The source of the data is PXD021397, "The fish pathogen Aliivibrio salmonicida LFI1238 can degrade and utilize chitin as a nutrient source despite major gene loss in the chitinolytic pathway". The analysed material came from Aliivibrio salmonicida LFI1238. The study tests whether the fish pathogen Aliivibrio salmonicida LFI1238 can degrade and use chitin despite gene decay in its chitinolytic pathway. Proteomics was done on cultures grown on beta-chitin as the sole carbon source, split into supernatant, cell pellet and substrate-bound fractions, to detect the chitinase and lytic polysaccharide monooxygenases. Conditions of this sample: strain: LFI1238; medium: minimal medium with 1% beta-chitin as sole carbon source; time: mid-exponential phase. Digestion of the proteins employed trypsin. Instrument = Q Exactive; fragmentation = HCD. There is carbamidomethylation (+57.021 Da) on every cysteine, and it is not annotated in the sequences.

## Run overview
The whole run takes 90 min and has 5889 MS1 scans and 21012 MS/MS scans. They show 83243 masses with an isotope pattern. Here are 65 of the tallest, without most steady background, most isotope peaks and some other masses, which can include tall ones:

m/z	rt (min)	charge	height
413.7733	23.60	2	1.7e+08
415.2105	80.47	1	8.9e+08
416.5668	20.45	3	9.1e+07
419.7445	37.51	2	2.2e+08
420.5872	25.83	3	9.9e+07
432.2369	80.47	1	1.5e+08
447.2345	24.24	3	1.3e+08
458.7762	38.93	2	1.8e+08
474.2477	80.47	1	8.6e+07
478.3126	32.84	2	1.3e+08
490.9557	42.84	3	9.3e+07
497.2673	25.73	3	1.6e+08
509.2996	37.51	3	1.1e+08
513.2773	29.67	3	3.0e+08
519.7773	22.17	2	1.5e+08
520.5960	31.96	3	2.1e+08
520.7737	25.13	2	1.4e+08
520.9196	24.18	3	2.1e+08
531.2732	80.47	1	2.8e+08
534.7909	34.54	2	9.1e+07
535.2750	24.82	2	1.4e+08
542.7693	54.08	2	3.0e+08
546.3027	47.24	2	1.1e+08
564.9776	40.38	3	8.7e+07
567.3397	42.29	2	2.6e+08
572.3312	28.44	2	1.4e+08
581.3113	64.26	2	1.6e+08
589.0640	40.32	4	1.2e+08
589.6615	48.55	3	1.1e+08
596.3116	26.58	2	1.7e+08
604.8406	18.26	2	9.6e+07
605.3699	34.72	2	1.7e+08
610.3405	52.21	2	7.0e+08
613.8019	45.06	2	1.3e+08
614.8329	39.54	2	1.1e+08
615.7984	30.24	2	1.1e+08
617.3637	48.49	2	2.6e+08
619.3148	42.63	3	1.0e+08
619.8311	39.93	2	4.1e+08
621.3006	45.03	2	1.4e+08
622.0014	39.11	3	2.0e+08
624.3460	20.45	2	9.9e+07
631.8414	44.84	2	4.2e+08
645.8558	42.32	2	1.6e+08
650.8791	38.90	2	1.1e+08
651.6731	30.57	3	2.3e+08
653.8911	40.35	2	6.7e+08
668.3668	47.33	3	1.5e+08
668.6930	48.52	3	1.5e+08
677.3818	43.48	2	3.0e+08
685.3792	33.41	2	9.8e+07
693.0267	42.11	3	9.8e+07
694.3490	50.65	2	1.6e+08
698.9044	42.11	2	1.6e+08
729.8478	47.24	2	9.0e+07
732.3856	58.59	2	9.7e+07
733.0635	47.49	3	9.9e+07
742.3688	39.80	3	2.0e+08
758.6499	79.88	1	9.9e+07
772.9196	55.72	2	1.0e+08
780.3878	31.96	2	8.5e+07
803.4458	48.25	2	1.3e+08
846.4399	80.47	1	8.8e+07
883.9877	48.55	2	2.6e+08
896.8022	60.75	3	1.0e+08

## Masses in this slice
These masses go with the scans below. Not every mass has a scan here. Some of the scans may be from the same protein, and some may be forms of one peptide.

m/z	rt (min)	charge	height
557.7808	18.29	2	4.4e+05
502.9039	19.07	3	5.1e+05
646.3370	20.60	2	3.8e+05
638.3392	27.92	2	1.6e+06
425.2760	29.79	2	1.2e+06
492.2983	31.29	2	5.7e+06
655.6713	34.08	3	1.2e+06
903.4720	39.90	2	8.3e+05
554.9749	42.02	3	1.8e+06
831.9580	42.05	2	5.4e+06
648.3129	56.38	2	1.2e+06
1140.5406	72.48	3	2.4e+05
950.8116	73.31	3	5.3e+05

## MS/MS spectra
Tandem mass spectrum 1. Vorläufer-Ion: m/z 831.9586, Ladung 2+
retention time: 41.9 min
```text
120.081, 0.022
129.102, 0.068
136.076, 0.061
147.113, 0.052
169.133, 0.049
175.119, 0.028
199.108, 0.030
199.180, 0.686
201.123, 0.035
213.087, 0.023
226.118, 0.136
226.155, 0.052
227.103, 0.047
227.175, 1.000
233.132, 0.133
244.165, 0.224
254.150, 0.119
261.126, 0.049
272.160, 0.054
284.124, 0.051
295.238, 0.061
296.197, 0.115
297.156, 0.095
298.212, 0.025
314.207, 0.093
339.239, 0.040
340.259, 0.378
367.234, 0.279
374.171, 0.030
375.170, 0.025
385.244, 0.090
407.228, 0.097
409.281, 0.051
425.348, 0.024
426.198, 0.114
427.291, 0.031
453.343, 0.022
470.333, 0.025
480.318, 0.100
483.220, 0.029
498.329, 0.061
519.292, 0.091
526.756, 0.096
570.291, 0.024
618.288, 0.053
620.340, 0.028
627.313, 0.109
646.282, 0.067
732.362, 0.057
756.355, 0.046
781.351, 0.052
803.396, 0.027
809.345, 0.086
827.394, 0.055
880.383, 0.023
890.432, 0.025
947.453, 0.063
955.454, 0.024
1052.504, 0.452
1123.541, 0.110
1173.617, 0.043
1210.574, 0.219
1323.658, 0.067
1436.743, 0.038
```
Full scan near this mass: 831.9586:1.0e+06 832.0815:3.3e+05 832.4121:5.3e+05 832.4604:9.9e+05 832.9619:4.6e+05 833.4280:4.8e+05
Peptide candidates:
#1 LILLSAPQAEGYYPK [very high]
From: Acetyltransferase (VSAL_I1419, B6EKT1)
Identified fragments: y1-H2O 129.102 | immonium Y 136.076 | y1 147.113 | a2 199.180 | internal LS 201.123 | internal PQ 226.118 | y2-H2O 226.155 | b2 227.175 | y2 244.165 | internal LSA-H2O 254.150 | internal LSA 272.160 | internal LLS-H2O 296.197 | internal APQ 297.156 | internal LLS 314.207 | b3 340.259 | internal LLSA 385.244 | y3 407.228 | a4 425.348 | internal PQAE 426.198 | internal ILLS 427.291 | b4 453.343 | internal PQAEG 483.220 | y9 2+ 526.756 | y4 570.291 | y5 627.313 | internal PQAEGY 646.282 | y6 756.355 | y7 827.394 | y8 955.454 | y9 1052.504 | y10 1123.541 | y11 1210.574 | y12 1323.658 | y13 1436.743
Likely co-fragmented peptide: M(ox)INDPDLDITPFQK, 2+, precursor 831.91. Ions: b2 261.126 | b3 375.170 | y4 519.292 | y5 620.340 | y10 1173.617

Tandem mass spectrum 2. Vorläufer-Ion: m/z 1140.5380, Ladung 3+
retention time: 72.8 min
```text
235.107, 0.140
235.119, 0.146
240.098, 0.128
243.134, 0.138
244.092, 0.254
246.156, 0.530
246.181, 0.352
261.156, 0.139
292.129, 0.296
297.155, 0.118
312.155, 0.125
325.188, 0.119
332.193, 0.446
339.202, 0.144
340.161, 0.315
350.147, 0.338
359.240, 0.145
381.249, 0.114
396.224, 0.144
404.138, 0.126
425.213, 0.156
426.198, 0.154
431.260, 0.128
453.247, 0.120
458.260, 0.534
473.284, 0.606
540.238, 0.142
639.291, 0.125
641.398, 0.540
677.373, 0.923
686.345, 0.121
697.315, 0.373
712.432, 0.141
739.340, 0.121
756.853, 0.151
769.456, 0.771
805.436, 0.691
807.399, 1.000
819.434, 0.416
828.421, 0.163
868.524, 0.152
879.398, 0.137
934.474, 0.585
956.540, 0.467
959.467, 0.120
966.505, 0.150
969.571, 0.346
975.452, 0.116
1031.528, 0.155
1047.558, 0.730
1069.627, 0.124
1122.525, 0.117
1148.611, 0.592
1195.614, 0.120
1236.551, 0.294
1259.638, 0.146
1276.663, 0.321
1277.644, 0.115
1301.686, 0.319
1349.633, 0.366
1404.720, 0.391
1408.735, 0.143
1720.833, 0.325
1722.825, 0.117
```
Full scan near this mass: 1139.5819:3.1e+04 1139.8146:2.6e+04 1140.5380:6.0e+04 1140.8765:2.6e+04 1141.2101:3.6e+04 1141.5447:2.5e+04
Peptide candidates:
#1 NPNVDPNQIEDIYWGCVQQTLEQGFNIAR selected as M+1 [very high]
From: 3-ketoacyl-CoA thiolase (fadA, B6EGU1)
Identified fragments: y2 246.156 | internal VDP 312.155 | internal PNQ 340.161 | y3 359.240 | internal WGC 404.138 | b4 425.213 | internal PNVD 426.198 | internal PNQI 453.247 | y4 473.284 | b5 540.238 | y6 677.373 | internal PNQIED 697.315 | y7 805.436 | b8 879.398 | y8 934.474 | b9-NH3 975.452 | y9 1047.558 | y10 1148.611 | b11 1236.551 | y11-NH3 1259.638 | y11 1276.663 | b12 1349.633 | y12 1404.720 | y15 1720.833

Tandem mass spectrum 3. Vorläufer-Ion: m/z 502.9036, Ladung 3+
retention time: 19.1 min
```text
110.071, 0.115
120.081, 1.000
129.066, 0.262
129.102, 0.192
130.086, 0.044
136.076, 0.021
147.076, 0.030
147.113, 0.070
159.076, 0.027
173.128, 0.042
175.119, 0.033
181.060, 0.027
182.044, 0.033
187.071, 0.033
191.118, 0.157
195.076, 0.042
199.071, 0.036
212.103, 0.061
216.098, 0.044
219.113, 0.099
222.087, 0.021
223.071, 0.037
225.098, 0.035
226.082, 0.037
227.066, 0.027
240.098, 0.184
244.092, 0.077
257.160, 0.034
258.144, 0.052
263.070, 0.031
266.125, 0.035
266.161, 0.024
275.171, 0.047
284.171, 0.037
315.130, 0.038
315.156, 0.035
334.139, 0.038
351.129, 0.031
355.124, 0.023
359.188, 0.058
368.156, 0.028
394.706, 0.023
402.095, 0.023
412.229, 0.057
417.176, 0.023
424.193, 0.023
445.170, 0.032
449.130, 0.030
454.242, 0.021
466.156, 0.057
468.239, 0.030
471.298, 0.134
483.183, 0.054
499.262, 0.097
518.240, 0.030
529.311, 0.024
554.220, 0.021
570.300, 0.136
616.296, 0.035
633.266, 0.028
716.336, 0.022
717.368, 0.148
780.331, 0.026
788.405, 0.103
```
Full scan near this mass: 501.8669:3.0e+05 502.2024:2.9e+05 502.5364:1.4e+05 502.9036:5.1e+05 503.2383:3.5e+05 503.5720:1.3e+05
Peptide candidates:
#1 EQQDAFAFASHQK [very high]
From: 3-ketoacyl-CoA thiolase (fadA, B6EGU1)
Identified fragments: immonium H 110.071 | immonium F 120.081 | y1-H2O 129.102 | y1-NH3 130.086 | y1 147.113 | internal AS 159.076 | internal DA 187.071 | internal AF-CO 191.118 | internal QD-CO 216.098 | internal AF 219.113 | internal SH 225.098 | b2-H2O 240.098 | internal QD 244.092 | y2-H2O 257.160 | y2-NH3 258.144 | internal HQ 266.125 | y2 275.171 | internal QDA 315.130 | internal DAF 334.139 | y6 2+ 359.188 | b3-H2O 368.156 | y7 2+ 394.706 | y3 412.229 | internal ASHQ 424.193 | y8 2+ 468.239 | b4-H2O 483.183 | y4 499.262 | b5-H2O 554.220 | y5 570.300 | y11-H2O 2+ 616.296 | y6 717.368 | y7 788.405

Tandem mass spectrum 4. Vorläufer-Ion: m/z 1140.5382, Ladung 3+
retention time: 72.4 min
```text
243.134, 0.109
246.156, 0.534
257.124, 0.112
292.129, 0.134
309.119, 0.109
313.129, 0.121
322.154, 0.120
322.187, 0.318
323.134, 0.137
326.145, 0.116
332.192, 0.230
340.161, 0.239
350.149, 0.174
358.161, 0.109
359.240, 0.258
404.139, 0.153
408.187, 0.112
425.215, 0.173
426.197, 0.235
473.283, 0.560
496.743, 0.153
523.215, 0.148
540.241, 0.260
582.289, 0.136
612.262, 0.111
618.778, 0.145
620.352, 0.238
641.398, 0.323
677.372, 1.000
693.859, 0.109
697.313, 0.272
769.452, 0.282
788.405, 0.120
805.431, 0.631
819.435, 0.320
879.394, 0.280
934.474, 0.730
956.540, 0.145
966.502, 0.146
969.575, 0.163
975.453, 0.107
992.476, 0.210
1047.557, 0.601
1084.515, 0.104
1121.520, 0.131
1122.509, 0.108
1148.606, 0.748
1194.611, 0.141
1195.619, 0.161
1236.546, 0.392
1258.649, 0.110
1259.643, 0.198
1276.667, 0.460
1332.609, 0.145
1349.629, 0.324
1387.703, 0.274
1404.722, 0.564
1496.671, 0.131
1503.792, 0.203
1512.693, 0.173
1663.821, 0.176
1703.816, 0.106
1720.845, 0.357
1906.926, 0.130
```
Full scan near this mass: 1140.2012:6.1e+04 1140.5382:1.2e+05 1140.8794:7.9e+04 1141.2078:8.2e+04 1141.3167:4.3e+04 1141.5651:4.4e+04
Peptide candidates:
#1 NPNVDPNQIEDIYWGCVQQTLEQGFNIAR selected as M+1 [very high]
From: 3-ketoacyl-CoA thiolase (fadA, B6EGU1)
Identified fragments: internal IE 243.134 | y2 246.156 | internal QQ 257.124 | b3-NH3 309.119 | internal YW-CO 322.154 | b3 326.145 | internal PNQ 340.161 | internal YW 350.149 | internal IED 358.161 | y3 359.240 | internal WGC 404.139 | b4-NH3 408.187 | b4 425.215 | internal PNVD 426.197 | y4 473.283 | b5-NH3 523.215 | b5 540.241 | internal PNQIE 582.289 | y5 620.352 | y6 677.372 | y12-H2O 2+ 693.859 | internal PNQIED 697.313 | y7-NH3 788.405 | y7 805.431 | b8 879.394 | y8 934.474 | b9-NH3 975.453 | b9 992.476 | y9 1047.557 | b10 1121.520 | y10 1148.606 | b11 1236.546 | y11-H2O 1258.649 | y11-NH3 1259.643 | y11 1276.667 | b12-NH3 1332.609 | b12 1349.629 | y12-NH3 1387.703 | y12 1404.722 | y13 1503.792 | b13 1512.693 | y14 1663.821 | y15-NH3 1703.816 | y15 1720.845 | y16 1906.926

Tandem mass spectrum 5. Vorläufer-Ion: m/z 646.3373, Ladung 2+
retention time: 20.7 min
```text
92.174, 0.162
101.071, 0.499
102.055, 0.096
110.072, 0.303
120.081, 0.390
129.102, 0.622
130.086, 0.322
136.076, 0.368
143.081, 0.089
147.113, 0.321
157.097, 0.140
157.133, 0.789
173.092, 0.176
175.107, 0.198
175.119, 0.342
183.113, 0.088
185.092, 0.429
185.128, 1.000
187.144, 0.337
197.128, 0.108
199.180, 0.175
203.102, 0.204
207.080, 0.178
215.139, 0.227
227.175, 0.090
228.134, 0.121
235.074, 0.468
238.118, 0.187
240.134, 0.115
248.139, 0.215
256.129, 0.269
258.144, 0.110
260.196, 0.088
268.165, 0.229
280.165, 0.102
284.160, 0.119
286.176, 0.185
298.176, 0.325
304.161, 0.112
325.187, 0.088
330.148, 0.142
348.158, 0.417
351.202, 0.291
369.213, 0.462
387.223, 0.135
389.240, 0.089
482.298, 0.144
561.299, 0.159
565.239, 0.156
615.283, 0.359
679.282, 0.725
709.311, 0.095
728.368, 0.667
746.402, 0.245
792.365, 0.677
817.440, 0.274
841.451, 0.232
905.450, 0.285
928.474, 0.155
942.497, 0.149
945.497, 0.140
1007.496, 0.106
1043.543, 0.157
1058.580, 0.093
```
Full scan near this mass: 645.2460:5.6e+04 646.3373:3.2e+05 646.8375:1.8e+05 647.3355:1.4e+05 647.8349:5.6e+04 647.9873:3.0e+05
Peptide candidates:
#1 IATTLINNM(ox)ER [very high]
From: 3-ketoacyl-CoA thiolase (fadA, B6EGU1)
Identified fragments: immonium E 102.055 | a2 157.133 | y1 175.119 | b2 185.128 | b3-H2O 268.165 | b3 286.176 | y2 304.161 | b4-H2O 369.213 | b4 387.223 | b5-H2O 482.298 | y4 565.239 | y5-CH4SO 615.283 | y5 679.282 | y6-CH4SO 728.368 | y6 792.365 | y7-CH4SO 841.451 | y7 905.450 | y8-CH4SO 942.497 | y9-CH4SO 1043.543

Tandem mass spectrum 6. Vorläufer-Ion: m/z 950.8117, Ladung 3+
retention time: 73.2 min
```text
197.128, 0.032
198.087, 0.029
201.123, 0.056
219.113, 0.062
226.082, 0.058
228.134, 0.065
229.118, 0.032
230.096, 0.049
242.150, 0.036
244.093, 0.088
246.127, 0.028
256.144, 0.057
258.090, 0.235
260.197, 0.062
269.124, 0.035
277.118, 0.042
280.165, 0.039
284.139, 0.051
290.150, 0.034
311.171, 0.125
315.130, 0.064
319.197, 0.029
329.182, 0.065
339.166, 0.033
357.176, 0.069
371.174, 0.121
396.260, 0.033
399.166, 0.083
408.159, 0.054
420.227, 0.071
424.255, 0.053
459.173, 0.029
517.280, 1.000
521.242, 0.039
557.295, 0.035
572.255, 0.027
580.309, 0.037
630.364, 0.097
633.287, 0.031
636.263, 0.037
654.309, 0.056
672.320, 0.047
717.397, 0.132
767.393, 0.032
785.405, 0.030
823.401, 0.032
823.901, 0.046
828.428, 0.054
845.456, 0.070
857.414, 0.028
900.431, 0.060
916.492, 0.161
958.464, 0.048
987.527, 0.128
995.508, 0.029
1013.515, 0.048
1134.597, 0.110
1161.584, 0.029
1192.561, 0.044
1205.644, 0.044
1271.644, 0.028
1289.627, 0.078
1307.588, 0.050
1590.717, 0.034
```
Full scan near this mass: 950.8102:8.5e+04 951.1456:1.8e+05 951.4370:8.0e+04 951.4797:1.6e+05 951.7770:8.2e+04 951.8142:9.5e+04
Peptide candidates:
#1 AGLSIDDIDLFELNEAFAAQSLPCIK [very high]
From: 3-ketoacyl-CoA thiolase (fadA, B6EGU1)
Identified fragments: internal LS 201.123 | internal AF 219.113 | internal NE-H2O 226.082 | internal LN 228.134 | internal ID 229.118 | internal PC-CO 230.096 | b3 242.150 | internal NE 244.093 | internal PC 258.090 | y2 260.197 | internal FE 277.118 | internal AFA 290.150 | b4-H2O 311.171 | internal NEA 315.130 | b4 329.182 | internal ELN-H2O 339.166 | internal ELN 357.176 | internal LPC 371.174 | y3 420.227 | b5-H2O 424.255 | internal DDID 459.173 | y4 517.280 | b6 557.295 | y5 630.364 | b7-H2O 654.309 | b7 672.320 | y6 717.397 | b8-H2O 767.393 | b8 785.405 | y7-NH3 828.428 | y7 845.456 | b9 900.431 | y8 916.492 | y9 987.527 | b10-H2O 995.508 | b10 1013.515 | y10 1134.597 | y11 1205.644 | b12 1289.627

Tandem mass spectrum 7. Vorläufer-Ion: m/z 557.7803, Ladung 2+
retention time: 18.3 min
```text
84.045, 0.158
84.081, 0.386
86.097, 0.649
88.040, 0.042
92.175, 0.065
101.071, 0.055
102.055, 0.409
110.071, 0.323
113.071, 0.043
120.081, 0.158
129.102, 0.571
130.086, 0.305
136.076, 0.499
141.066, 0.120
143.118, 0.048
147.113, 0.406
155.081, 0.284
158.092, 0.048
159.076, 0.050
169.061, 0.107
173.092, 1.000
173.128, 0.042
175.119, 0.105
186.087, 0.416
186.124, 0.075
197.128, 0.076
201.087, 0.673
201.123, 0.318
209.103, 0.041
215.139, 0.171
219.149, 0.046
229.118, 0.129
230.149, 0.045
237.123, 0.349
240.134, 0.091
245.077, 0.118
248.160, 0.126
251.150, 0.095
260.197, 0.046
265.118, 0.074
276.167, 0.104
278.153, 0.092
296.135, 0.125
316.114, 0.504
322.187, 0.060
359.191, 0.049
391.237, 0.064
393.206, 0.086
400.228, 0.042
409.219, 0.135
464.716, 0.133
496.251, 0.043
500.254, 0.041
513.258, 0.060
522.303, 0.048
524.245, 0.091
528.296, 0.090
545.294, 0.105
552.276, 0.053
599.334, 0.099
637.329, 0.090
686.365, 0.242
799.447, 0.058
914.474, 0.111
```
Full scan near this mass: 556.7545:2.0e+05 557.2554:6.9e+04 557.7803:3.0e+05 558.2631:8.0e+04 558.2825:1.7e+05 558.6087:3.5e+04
Peptide candidates:
#1 AEDLSAHLMK [very high]
From: 3-ketoacyl-CoA thiolase (fadA, B6EGU1)
Identified fragments: immonium E-H2O 84.045 | immonium K-NH3 84.081 | immonium L/I 86.097 | immonium D 88.040 | immonium E 102.055 | immonium H 110.071 | y1-H2O 129.102 | y1-NH3 130.086 | internal SA-H2O 141.066 | y1 147.113 | internal SA 159.076 | a2 173.092 | internal LS-CO 173.128 | b2 201.087 | internal LS 201.123 | internal AH 209.103 | internal DL 229.118 | internal ED 245.077 | internal HL 251.150 | y2 278.153 | internal SAH 296.135 | b3 316.114 | internal AHL 322.187 | y3 391.237 | y7 2+ 400.228 | internal LSAH 409.219 | y9-H2O 2+ 513.258 | y4 528.296 | y5 599.334 | y6 686.365 | y7 799.447 | y8 914.474

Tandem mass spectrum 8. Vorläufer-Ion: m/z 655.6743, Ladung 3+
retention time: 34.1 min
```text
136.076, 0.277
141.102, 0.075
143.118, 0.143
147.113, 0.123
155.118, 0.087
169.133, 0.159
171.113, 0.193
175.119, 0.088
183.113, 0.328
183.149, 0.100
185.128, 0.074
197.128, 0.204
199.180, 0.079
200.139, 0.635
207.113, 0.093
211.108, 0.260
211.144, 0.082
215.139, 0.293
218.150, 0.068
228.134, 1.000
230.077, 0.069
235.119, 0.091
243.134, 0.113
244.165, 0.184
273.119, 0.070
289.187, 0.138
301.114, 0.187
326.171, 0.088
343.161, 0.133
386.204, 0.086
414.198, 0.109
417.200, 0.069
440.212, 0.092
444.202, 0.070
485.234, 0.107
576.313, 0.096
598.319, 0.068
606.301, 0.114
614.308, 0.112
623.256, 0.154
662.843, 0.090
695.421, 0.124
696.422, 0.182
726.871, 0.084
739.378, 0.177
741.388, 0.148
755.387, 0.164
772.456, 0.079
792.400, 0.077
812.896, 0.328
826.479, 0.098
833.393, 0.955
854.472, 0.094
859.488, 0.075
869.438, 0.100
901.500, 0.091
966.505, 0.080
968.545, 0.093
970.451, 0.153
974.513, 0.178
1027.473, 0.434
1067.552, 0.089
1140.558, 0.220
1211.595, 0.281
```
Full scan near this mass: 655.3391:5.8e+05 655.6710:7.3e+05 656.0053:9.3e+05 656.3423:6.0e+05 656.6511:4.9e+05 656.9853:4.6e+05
Peptide candidates:
#1 INLN(deam)GGAIALGHPLGCSGSR [high]
From: 3-ketoacyl-CoA thiolase (fadA, B6EGU1)
Identified fragments: internal LG-CO 143.118 | internal LG 171.113 | y1 175.119 | internal PL-CO 183.149 | internal AI 185.128 | a2 200.139 | b2-NH3 211.108 | internal PL 211.144 | b2 228.134 | internal N(deam)GG 230.077 | internal HP 235.119 | internal N(deam)GGA 301.114 | internal NLN(deam) 343.161 | y8 2+ 417.200 | y12 2+ 606.301 | y6 623.256 | y13 2+ 662.843 | y15 2+ 726.871 | y16 2+ 755.387 | y17 2+ 812.896 | y8 833.393 | y18 2+ 869.438 | y9 970.451 | y10 1027.473 | y11 1140.558 | y12 1211.595

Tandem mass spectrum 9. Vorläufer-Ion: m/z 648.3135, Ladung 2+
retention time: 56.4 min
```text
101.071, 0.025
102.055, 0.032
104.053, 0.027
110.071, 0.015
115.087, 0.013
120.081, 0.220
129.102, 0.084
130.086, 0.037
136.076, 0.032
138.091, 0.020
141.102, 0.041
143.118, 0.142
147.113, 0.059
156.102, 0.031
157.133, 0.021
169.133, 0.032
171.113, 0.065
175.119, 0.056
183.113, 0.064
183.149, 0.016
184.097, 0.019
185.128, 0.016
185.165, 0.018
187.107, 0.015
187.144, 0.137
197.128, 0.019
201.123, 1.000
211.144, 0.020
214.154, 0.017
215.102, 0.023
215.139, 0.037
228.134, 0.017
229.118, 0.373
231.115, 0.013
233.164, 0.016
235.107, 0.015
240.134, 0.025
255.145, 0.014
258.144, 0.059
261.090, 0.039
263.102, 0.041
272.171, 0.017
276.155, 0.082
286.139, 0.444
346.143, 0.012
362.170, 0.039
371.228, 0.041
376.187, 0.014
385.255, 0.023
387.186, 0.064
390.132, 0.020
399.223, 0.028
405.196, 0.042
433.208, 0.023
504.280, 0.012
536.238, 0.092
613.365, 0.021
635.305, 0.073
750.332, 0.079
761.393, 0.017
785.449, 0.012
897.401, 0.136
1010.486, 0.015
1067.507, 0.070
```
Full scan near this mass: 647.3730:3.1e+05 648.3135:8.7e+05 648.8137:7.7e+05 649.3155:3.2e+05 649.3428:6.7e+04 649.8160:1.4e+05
Peptide candidates:
#1 DLGLFDVMEEK [very high]
From: 3-ketoacyl-CoA thiolase (fadA, B6EGU1)
Identified fragments: immonium E 102.055 | immonium M 104.053 | immonium F 120.081 | y1-H2O 129.102 | y1-NH3 130.086 | internal LG-CO 143.118 | y1 147.113 | internal LG 171.113 | internal DV-CO 187.107 | a2 201.123 | internal DV 215.102 | b2 229.118 | internal VM 231.115 | internal FD-CO 235.107 | a3 258.144 | internal ME 261.090 | internal FD 263.102 | y2 276.155 | b3 286.139 | internal DVM 346.143 | internal FDV 362.170 | a4 371.228 | internal LFD 376.187 | y3-H2O 387.186 | internal MEE 390.132 | b4 399.223 | y3 405.196 | internal GLFD 433.208 | y4 536.238 | y5 635.305 | y6 750.332 | y7 897.401 | y8 1010.486 | y9 1067.507

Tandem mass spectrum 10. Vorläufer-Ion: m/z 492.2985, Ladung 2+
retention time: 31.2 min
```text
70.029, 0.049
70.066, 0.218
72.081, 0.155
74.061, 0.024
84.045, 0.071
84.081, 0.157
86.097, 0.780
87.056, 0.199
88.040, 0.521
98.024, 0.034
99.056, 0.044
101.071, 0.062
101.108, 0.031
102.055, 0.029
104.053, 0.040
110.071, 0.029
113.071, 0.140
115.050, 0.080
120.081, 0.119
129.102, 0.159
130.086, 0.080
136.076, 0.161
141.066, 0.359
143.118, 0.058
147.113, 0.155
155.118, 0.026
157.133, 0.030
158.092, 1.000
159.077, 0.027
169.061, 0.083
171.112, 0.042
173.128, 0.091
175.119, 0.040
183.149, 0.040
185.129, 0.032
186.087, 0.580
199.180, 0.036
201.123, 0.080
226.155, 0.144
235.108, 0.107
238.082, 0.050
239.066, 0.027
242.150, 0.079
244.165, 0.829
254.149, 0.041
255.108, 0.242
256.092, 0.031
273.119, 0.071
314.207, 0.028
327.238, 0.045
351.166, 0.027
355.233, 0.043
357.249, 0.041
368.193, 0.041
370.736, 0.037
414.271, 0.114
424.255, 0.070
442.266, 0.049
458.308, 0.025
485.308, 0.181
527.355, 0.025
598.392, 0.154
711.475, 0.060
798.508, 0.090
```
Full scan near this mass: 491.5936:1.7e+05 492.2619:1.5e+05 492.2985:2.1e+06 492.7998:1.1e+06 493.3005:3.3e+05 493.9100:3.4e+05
Peptide candidates:
#1 NASLLAGLPK [very high]
From: 3-ketoacyl-CoA thiolase (fadA, B6EGU1)
Identified fragments: immonium P 70.066 | immonium K-NH3 84.081 | immonium L/I 86.097 | a1 87.056 | immonium K 101.108 | y1-H2O 129.102 | y1-NH3 130.086 | internal AS-H2O 141.066 | internal GL-CO 143.118 | y1 147.113 | internal LA-CO 157.133 | a2 158.092 | internal AS 159.077 | b2-NH3 169.061 | internal GL 171.112 | internal SL-CO 173.128 | internal LA 185.129 | b2 186.087 | internal SL 201.123 | y2-H2O 226.155 | internal LAG 242.150 | y2 244.165 | b3-H2O 255.108 | b3-NH3 256.092 | b3 273.119 | internal SLL 314.207 | internal LLAG 355.233 | y3 357.249 | b4-H2O 368.193 | y4 414.271 | y5 485.308 | y6 598.392 | y7 711.475 | y8 798.508

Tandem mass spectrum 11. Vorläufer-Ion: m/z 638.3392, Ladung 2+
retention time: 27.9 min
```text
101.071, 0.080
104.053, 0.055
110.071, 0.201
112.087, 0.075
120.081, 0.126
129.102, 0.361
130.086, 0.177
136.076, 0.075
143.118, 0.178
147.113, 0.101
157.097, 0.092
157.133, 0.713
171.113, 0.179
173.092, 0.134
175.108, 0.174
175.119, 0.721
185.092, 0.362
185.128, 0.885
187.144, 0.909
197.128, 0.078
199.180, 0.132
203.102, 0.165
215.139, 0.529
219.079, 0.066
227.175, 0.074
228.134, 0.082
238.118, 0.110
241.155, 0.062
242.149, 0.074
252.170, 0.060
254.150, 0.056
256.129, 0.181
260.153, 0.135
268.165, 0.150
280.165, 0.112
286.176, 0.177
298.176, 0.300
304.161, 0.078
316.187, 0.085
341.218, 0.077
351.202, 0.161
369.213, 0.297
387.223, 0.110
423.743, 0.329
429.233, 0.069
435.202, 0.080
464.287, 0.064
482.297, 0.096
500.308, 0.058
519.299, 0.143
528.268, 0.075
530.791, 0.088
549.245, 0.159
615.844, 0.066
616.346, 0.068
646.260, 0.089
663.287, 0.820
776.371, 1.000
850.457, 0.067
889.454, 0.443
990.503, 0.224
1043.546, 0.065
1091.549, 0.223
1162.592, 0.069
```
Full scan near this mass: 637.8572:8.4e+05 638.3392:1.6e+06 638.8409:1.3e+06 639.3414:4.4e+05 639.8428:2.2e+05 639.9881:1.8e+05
Compared with scan 5, the neutral mass is about 16.00 Da lighter. Recurring here: that scan's b2, b3, b4, y1 and y2. Moved by the same mass: that scan's y4 to 549.245, y5 to 663.287, y6 to 776.371, y7 to 889.454.
Peptide candidates:
#1 IATTLINNMER [very high]
From: 3-ketoacyl-CoA thiolase (fadA, B6EGU1)
Identified fragments: immonium M 104.053 | immonium R-NH3 112.087 | a2 157.133 | internal AT 173.092 | internal TT-CO 175.108 | y1 175.119 | internal TT-H2O 185.092 | b2 185.128 | internal TL-CO 187.144 | internal TL-H2O 197.128 | internal LI-CO 199.180 | internal TT 203.102 | internal TL 215.139 | internal LI 227.175 | internal IN 228.134 | b3-H2O 268.165 | b3 286.176 | internal TTL-H2O 298.176 | y2 304.161 | internal TTL 316.187 | internal LIN 341.218 | b4-H2O 369.213 | b4 387.223 | y3 435.202 | b5-H2O 482.297 | b5 500.308 | y4 549.245 | y5-NH3 646.260 | y5 663.287 | y6 776.371 | y7 889.454 | y8 990.503 | y9 1091.549 | y10 1162.592

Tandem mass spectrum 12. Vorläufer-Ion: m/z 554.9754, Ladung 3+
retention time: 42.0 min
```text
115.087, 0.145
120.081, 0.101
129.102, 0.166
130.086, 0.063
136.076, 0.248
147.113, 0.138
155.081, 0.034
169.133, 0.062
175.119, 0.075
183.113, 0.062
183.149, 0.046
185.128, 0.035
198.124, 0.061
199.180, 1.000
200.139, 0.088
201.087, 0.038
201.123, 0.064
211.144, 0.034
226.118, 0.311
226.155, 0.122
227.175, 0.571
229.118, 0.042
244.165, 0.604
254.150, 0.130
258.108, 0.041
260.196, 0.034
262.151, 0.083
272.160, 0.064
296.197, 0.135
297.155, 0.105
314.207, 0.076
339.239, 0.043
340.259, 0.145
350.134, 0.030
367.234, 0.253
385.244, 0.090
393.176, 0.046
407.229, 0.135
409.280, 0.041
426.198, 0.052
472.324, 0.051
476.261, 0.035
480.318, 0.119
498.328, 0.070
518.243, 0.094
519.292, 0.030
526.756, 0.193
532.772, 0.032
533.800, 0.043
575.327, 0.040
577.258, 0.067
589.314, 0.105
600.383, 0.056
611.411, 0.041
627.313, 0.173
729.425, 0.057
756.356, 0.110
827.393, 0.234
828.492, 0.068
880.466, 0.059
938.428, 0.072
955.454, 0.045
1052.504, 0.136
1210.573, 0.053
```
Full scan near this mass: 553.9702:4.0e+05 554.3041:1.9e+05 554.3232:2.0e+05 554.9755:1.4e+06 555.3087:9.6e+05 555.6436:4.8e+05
Same neutral mass as scan 1, at another charge and at about the same time. The peaks in common include that scan's y3, y5, y6, y7, y8, y9, y9 2+ and y11.
Peptide candidates:
#1 LILLSAPQAEGYYPK [very high]
From: Acetyltransferase (VSAL_I1419, B6EKT1)
Identified fragments: y1-H2O 129.102 | y1-NH3 130.086 | immonium Y 136.076 | y1 147.113 | internal LS-H2O 183.113 | internal PQ-CO 198.124 | a2 199.180 | internal AE 201.087 | internal LS 201.123 | internal PQ 226.118 | y2-H2O 226.155 | b2 227.175 | y2 244.165 | internal LSA-H2O 254.150 | internal AEG 258.108 | internal LSA 272.160 | internal LLS-H2O 296.197 | internal APQ 297.155 | internal LLS 314.207 | b3 340.259 | internal EGY 350.134 | internal LLSA 385.244 | y3 407.229 | internal PQAE 426.198 | y9-NH3 2+ 518.243 | y9 2+ 526.756 | b6 611.411 | y5 627.313 | y6 756.356 | y7 827.393 | y8-NH3 938.428 | y8 955.454 | y9 1052.504 | y11 1210.573

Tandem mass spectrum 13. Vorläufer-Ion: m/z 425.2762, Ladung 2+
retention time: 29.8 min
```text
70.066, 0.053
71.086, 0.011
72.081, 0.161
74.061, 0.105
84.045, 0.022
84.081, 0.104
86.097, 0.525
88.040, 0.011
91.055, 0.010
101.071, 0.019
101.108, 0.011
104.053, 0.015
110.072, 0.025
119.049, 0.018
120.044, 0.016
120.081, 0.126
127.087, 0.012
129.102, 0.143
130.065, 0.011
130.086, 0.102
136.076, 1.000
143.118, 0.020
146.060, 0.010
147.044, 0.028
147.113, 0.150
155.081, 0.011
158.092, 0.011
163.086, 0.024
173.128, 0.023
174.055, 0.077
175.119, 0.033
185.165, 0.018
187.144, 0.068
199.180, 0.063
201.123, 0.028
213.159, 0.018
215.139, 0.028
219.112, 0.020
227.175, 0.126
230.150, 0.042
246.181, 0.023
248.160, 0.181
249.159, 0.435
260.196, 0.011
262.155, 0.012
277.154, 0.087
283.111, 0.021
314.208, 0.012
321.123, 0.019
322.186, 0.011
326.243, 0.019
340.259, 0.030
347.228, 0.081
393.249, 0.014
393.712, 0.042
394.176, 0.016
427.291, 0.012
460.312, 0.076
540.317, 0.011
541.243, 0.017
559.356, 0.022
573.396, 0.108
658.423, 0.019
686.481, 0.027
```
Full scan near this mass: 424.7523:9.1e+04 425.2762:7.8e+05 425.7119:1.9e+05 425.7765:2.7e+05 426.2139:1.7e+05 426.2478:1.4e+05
Peptide candidates:
#1 YLILVTK [very high]
From: Acetyltransferase (VSAL_I1419, B6EKT1)
Identified fragments: immonium V 72.081 | immonium T 74.061 | immonium K-NH3 84.081 | immonium L/I 86.097 | immonium K 101.108 | y1-H2O 129.102 | y1-NH3 130.086 | immonium Y 136.076 | y1 147.113 | internal VT-CO 173.128 | internal LV-CO 185.165 | internal LI-CO 199.180 | internal VT 201.123 | internal LV 213.159 | internal LI 227.175 | y2-H2O 230.150 | y2 248.160 | a2 249.159 | b2 277.154 | internal LVT 314.208 | internal ILV 326.243 | internal LIL 340.259 | y3 347.228 | internal ILVT 427.291 | y4 460.312 | y5 573.396 | y6 686.481

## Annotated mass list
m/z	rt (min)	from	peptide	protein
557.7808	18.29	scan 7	AEDLSAHLMK	fadA
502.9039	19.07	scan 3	EQQDAFAFASHQK	fadA
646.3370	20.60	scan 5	IATTLINNM(ox)ER	fadA
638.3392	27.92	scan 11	IATTLINNMER	fadA
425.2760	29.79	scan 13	YLILVTK	Acetyltransferase (B6EKT1)
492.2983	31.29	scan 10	NASLLAGLPK	fadA
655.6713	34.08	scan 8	INLN(deam)GGAIALGHPLGCSGSR	fadA
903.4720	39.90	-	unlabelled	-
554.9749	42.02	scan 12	LILLSAPQAEGYYPK	Acetyltransferase (B6EKT1)
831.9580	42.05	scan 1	LILLSAPQAEGYYPK	Acetyltransferase (B6EKT1)
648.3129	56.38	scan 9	DLGLFDVMEEK	fadA
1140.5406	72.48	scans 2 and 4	NPNVDPNQIEDIYWGCVQQTLEQGFNIAR selected as M+1	fadA
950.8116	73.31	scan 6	AGLSIDDIDLFELNEAFAAQSLPCIK	fadA

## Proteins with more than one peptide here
- Scans 1, 12 and 13: 2 peptides of Acetyltransferase (VSAL_I1419, B6EKT1). These scans cover residues 89-95 and 104-118 of its 139 residues.
- Scans 2, 3, 4, 5, 6, 7, 8, 9, 10 and 11: 8 peptides of 3-ketoacyl-CoA thiolase (fadA, B6EGU1). These scans cover residues 27-36, 42-80, 163-175 and 295-362 of its 387 residues.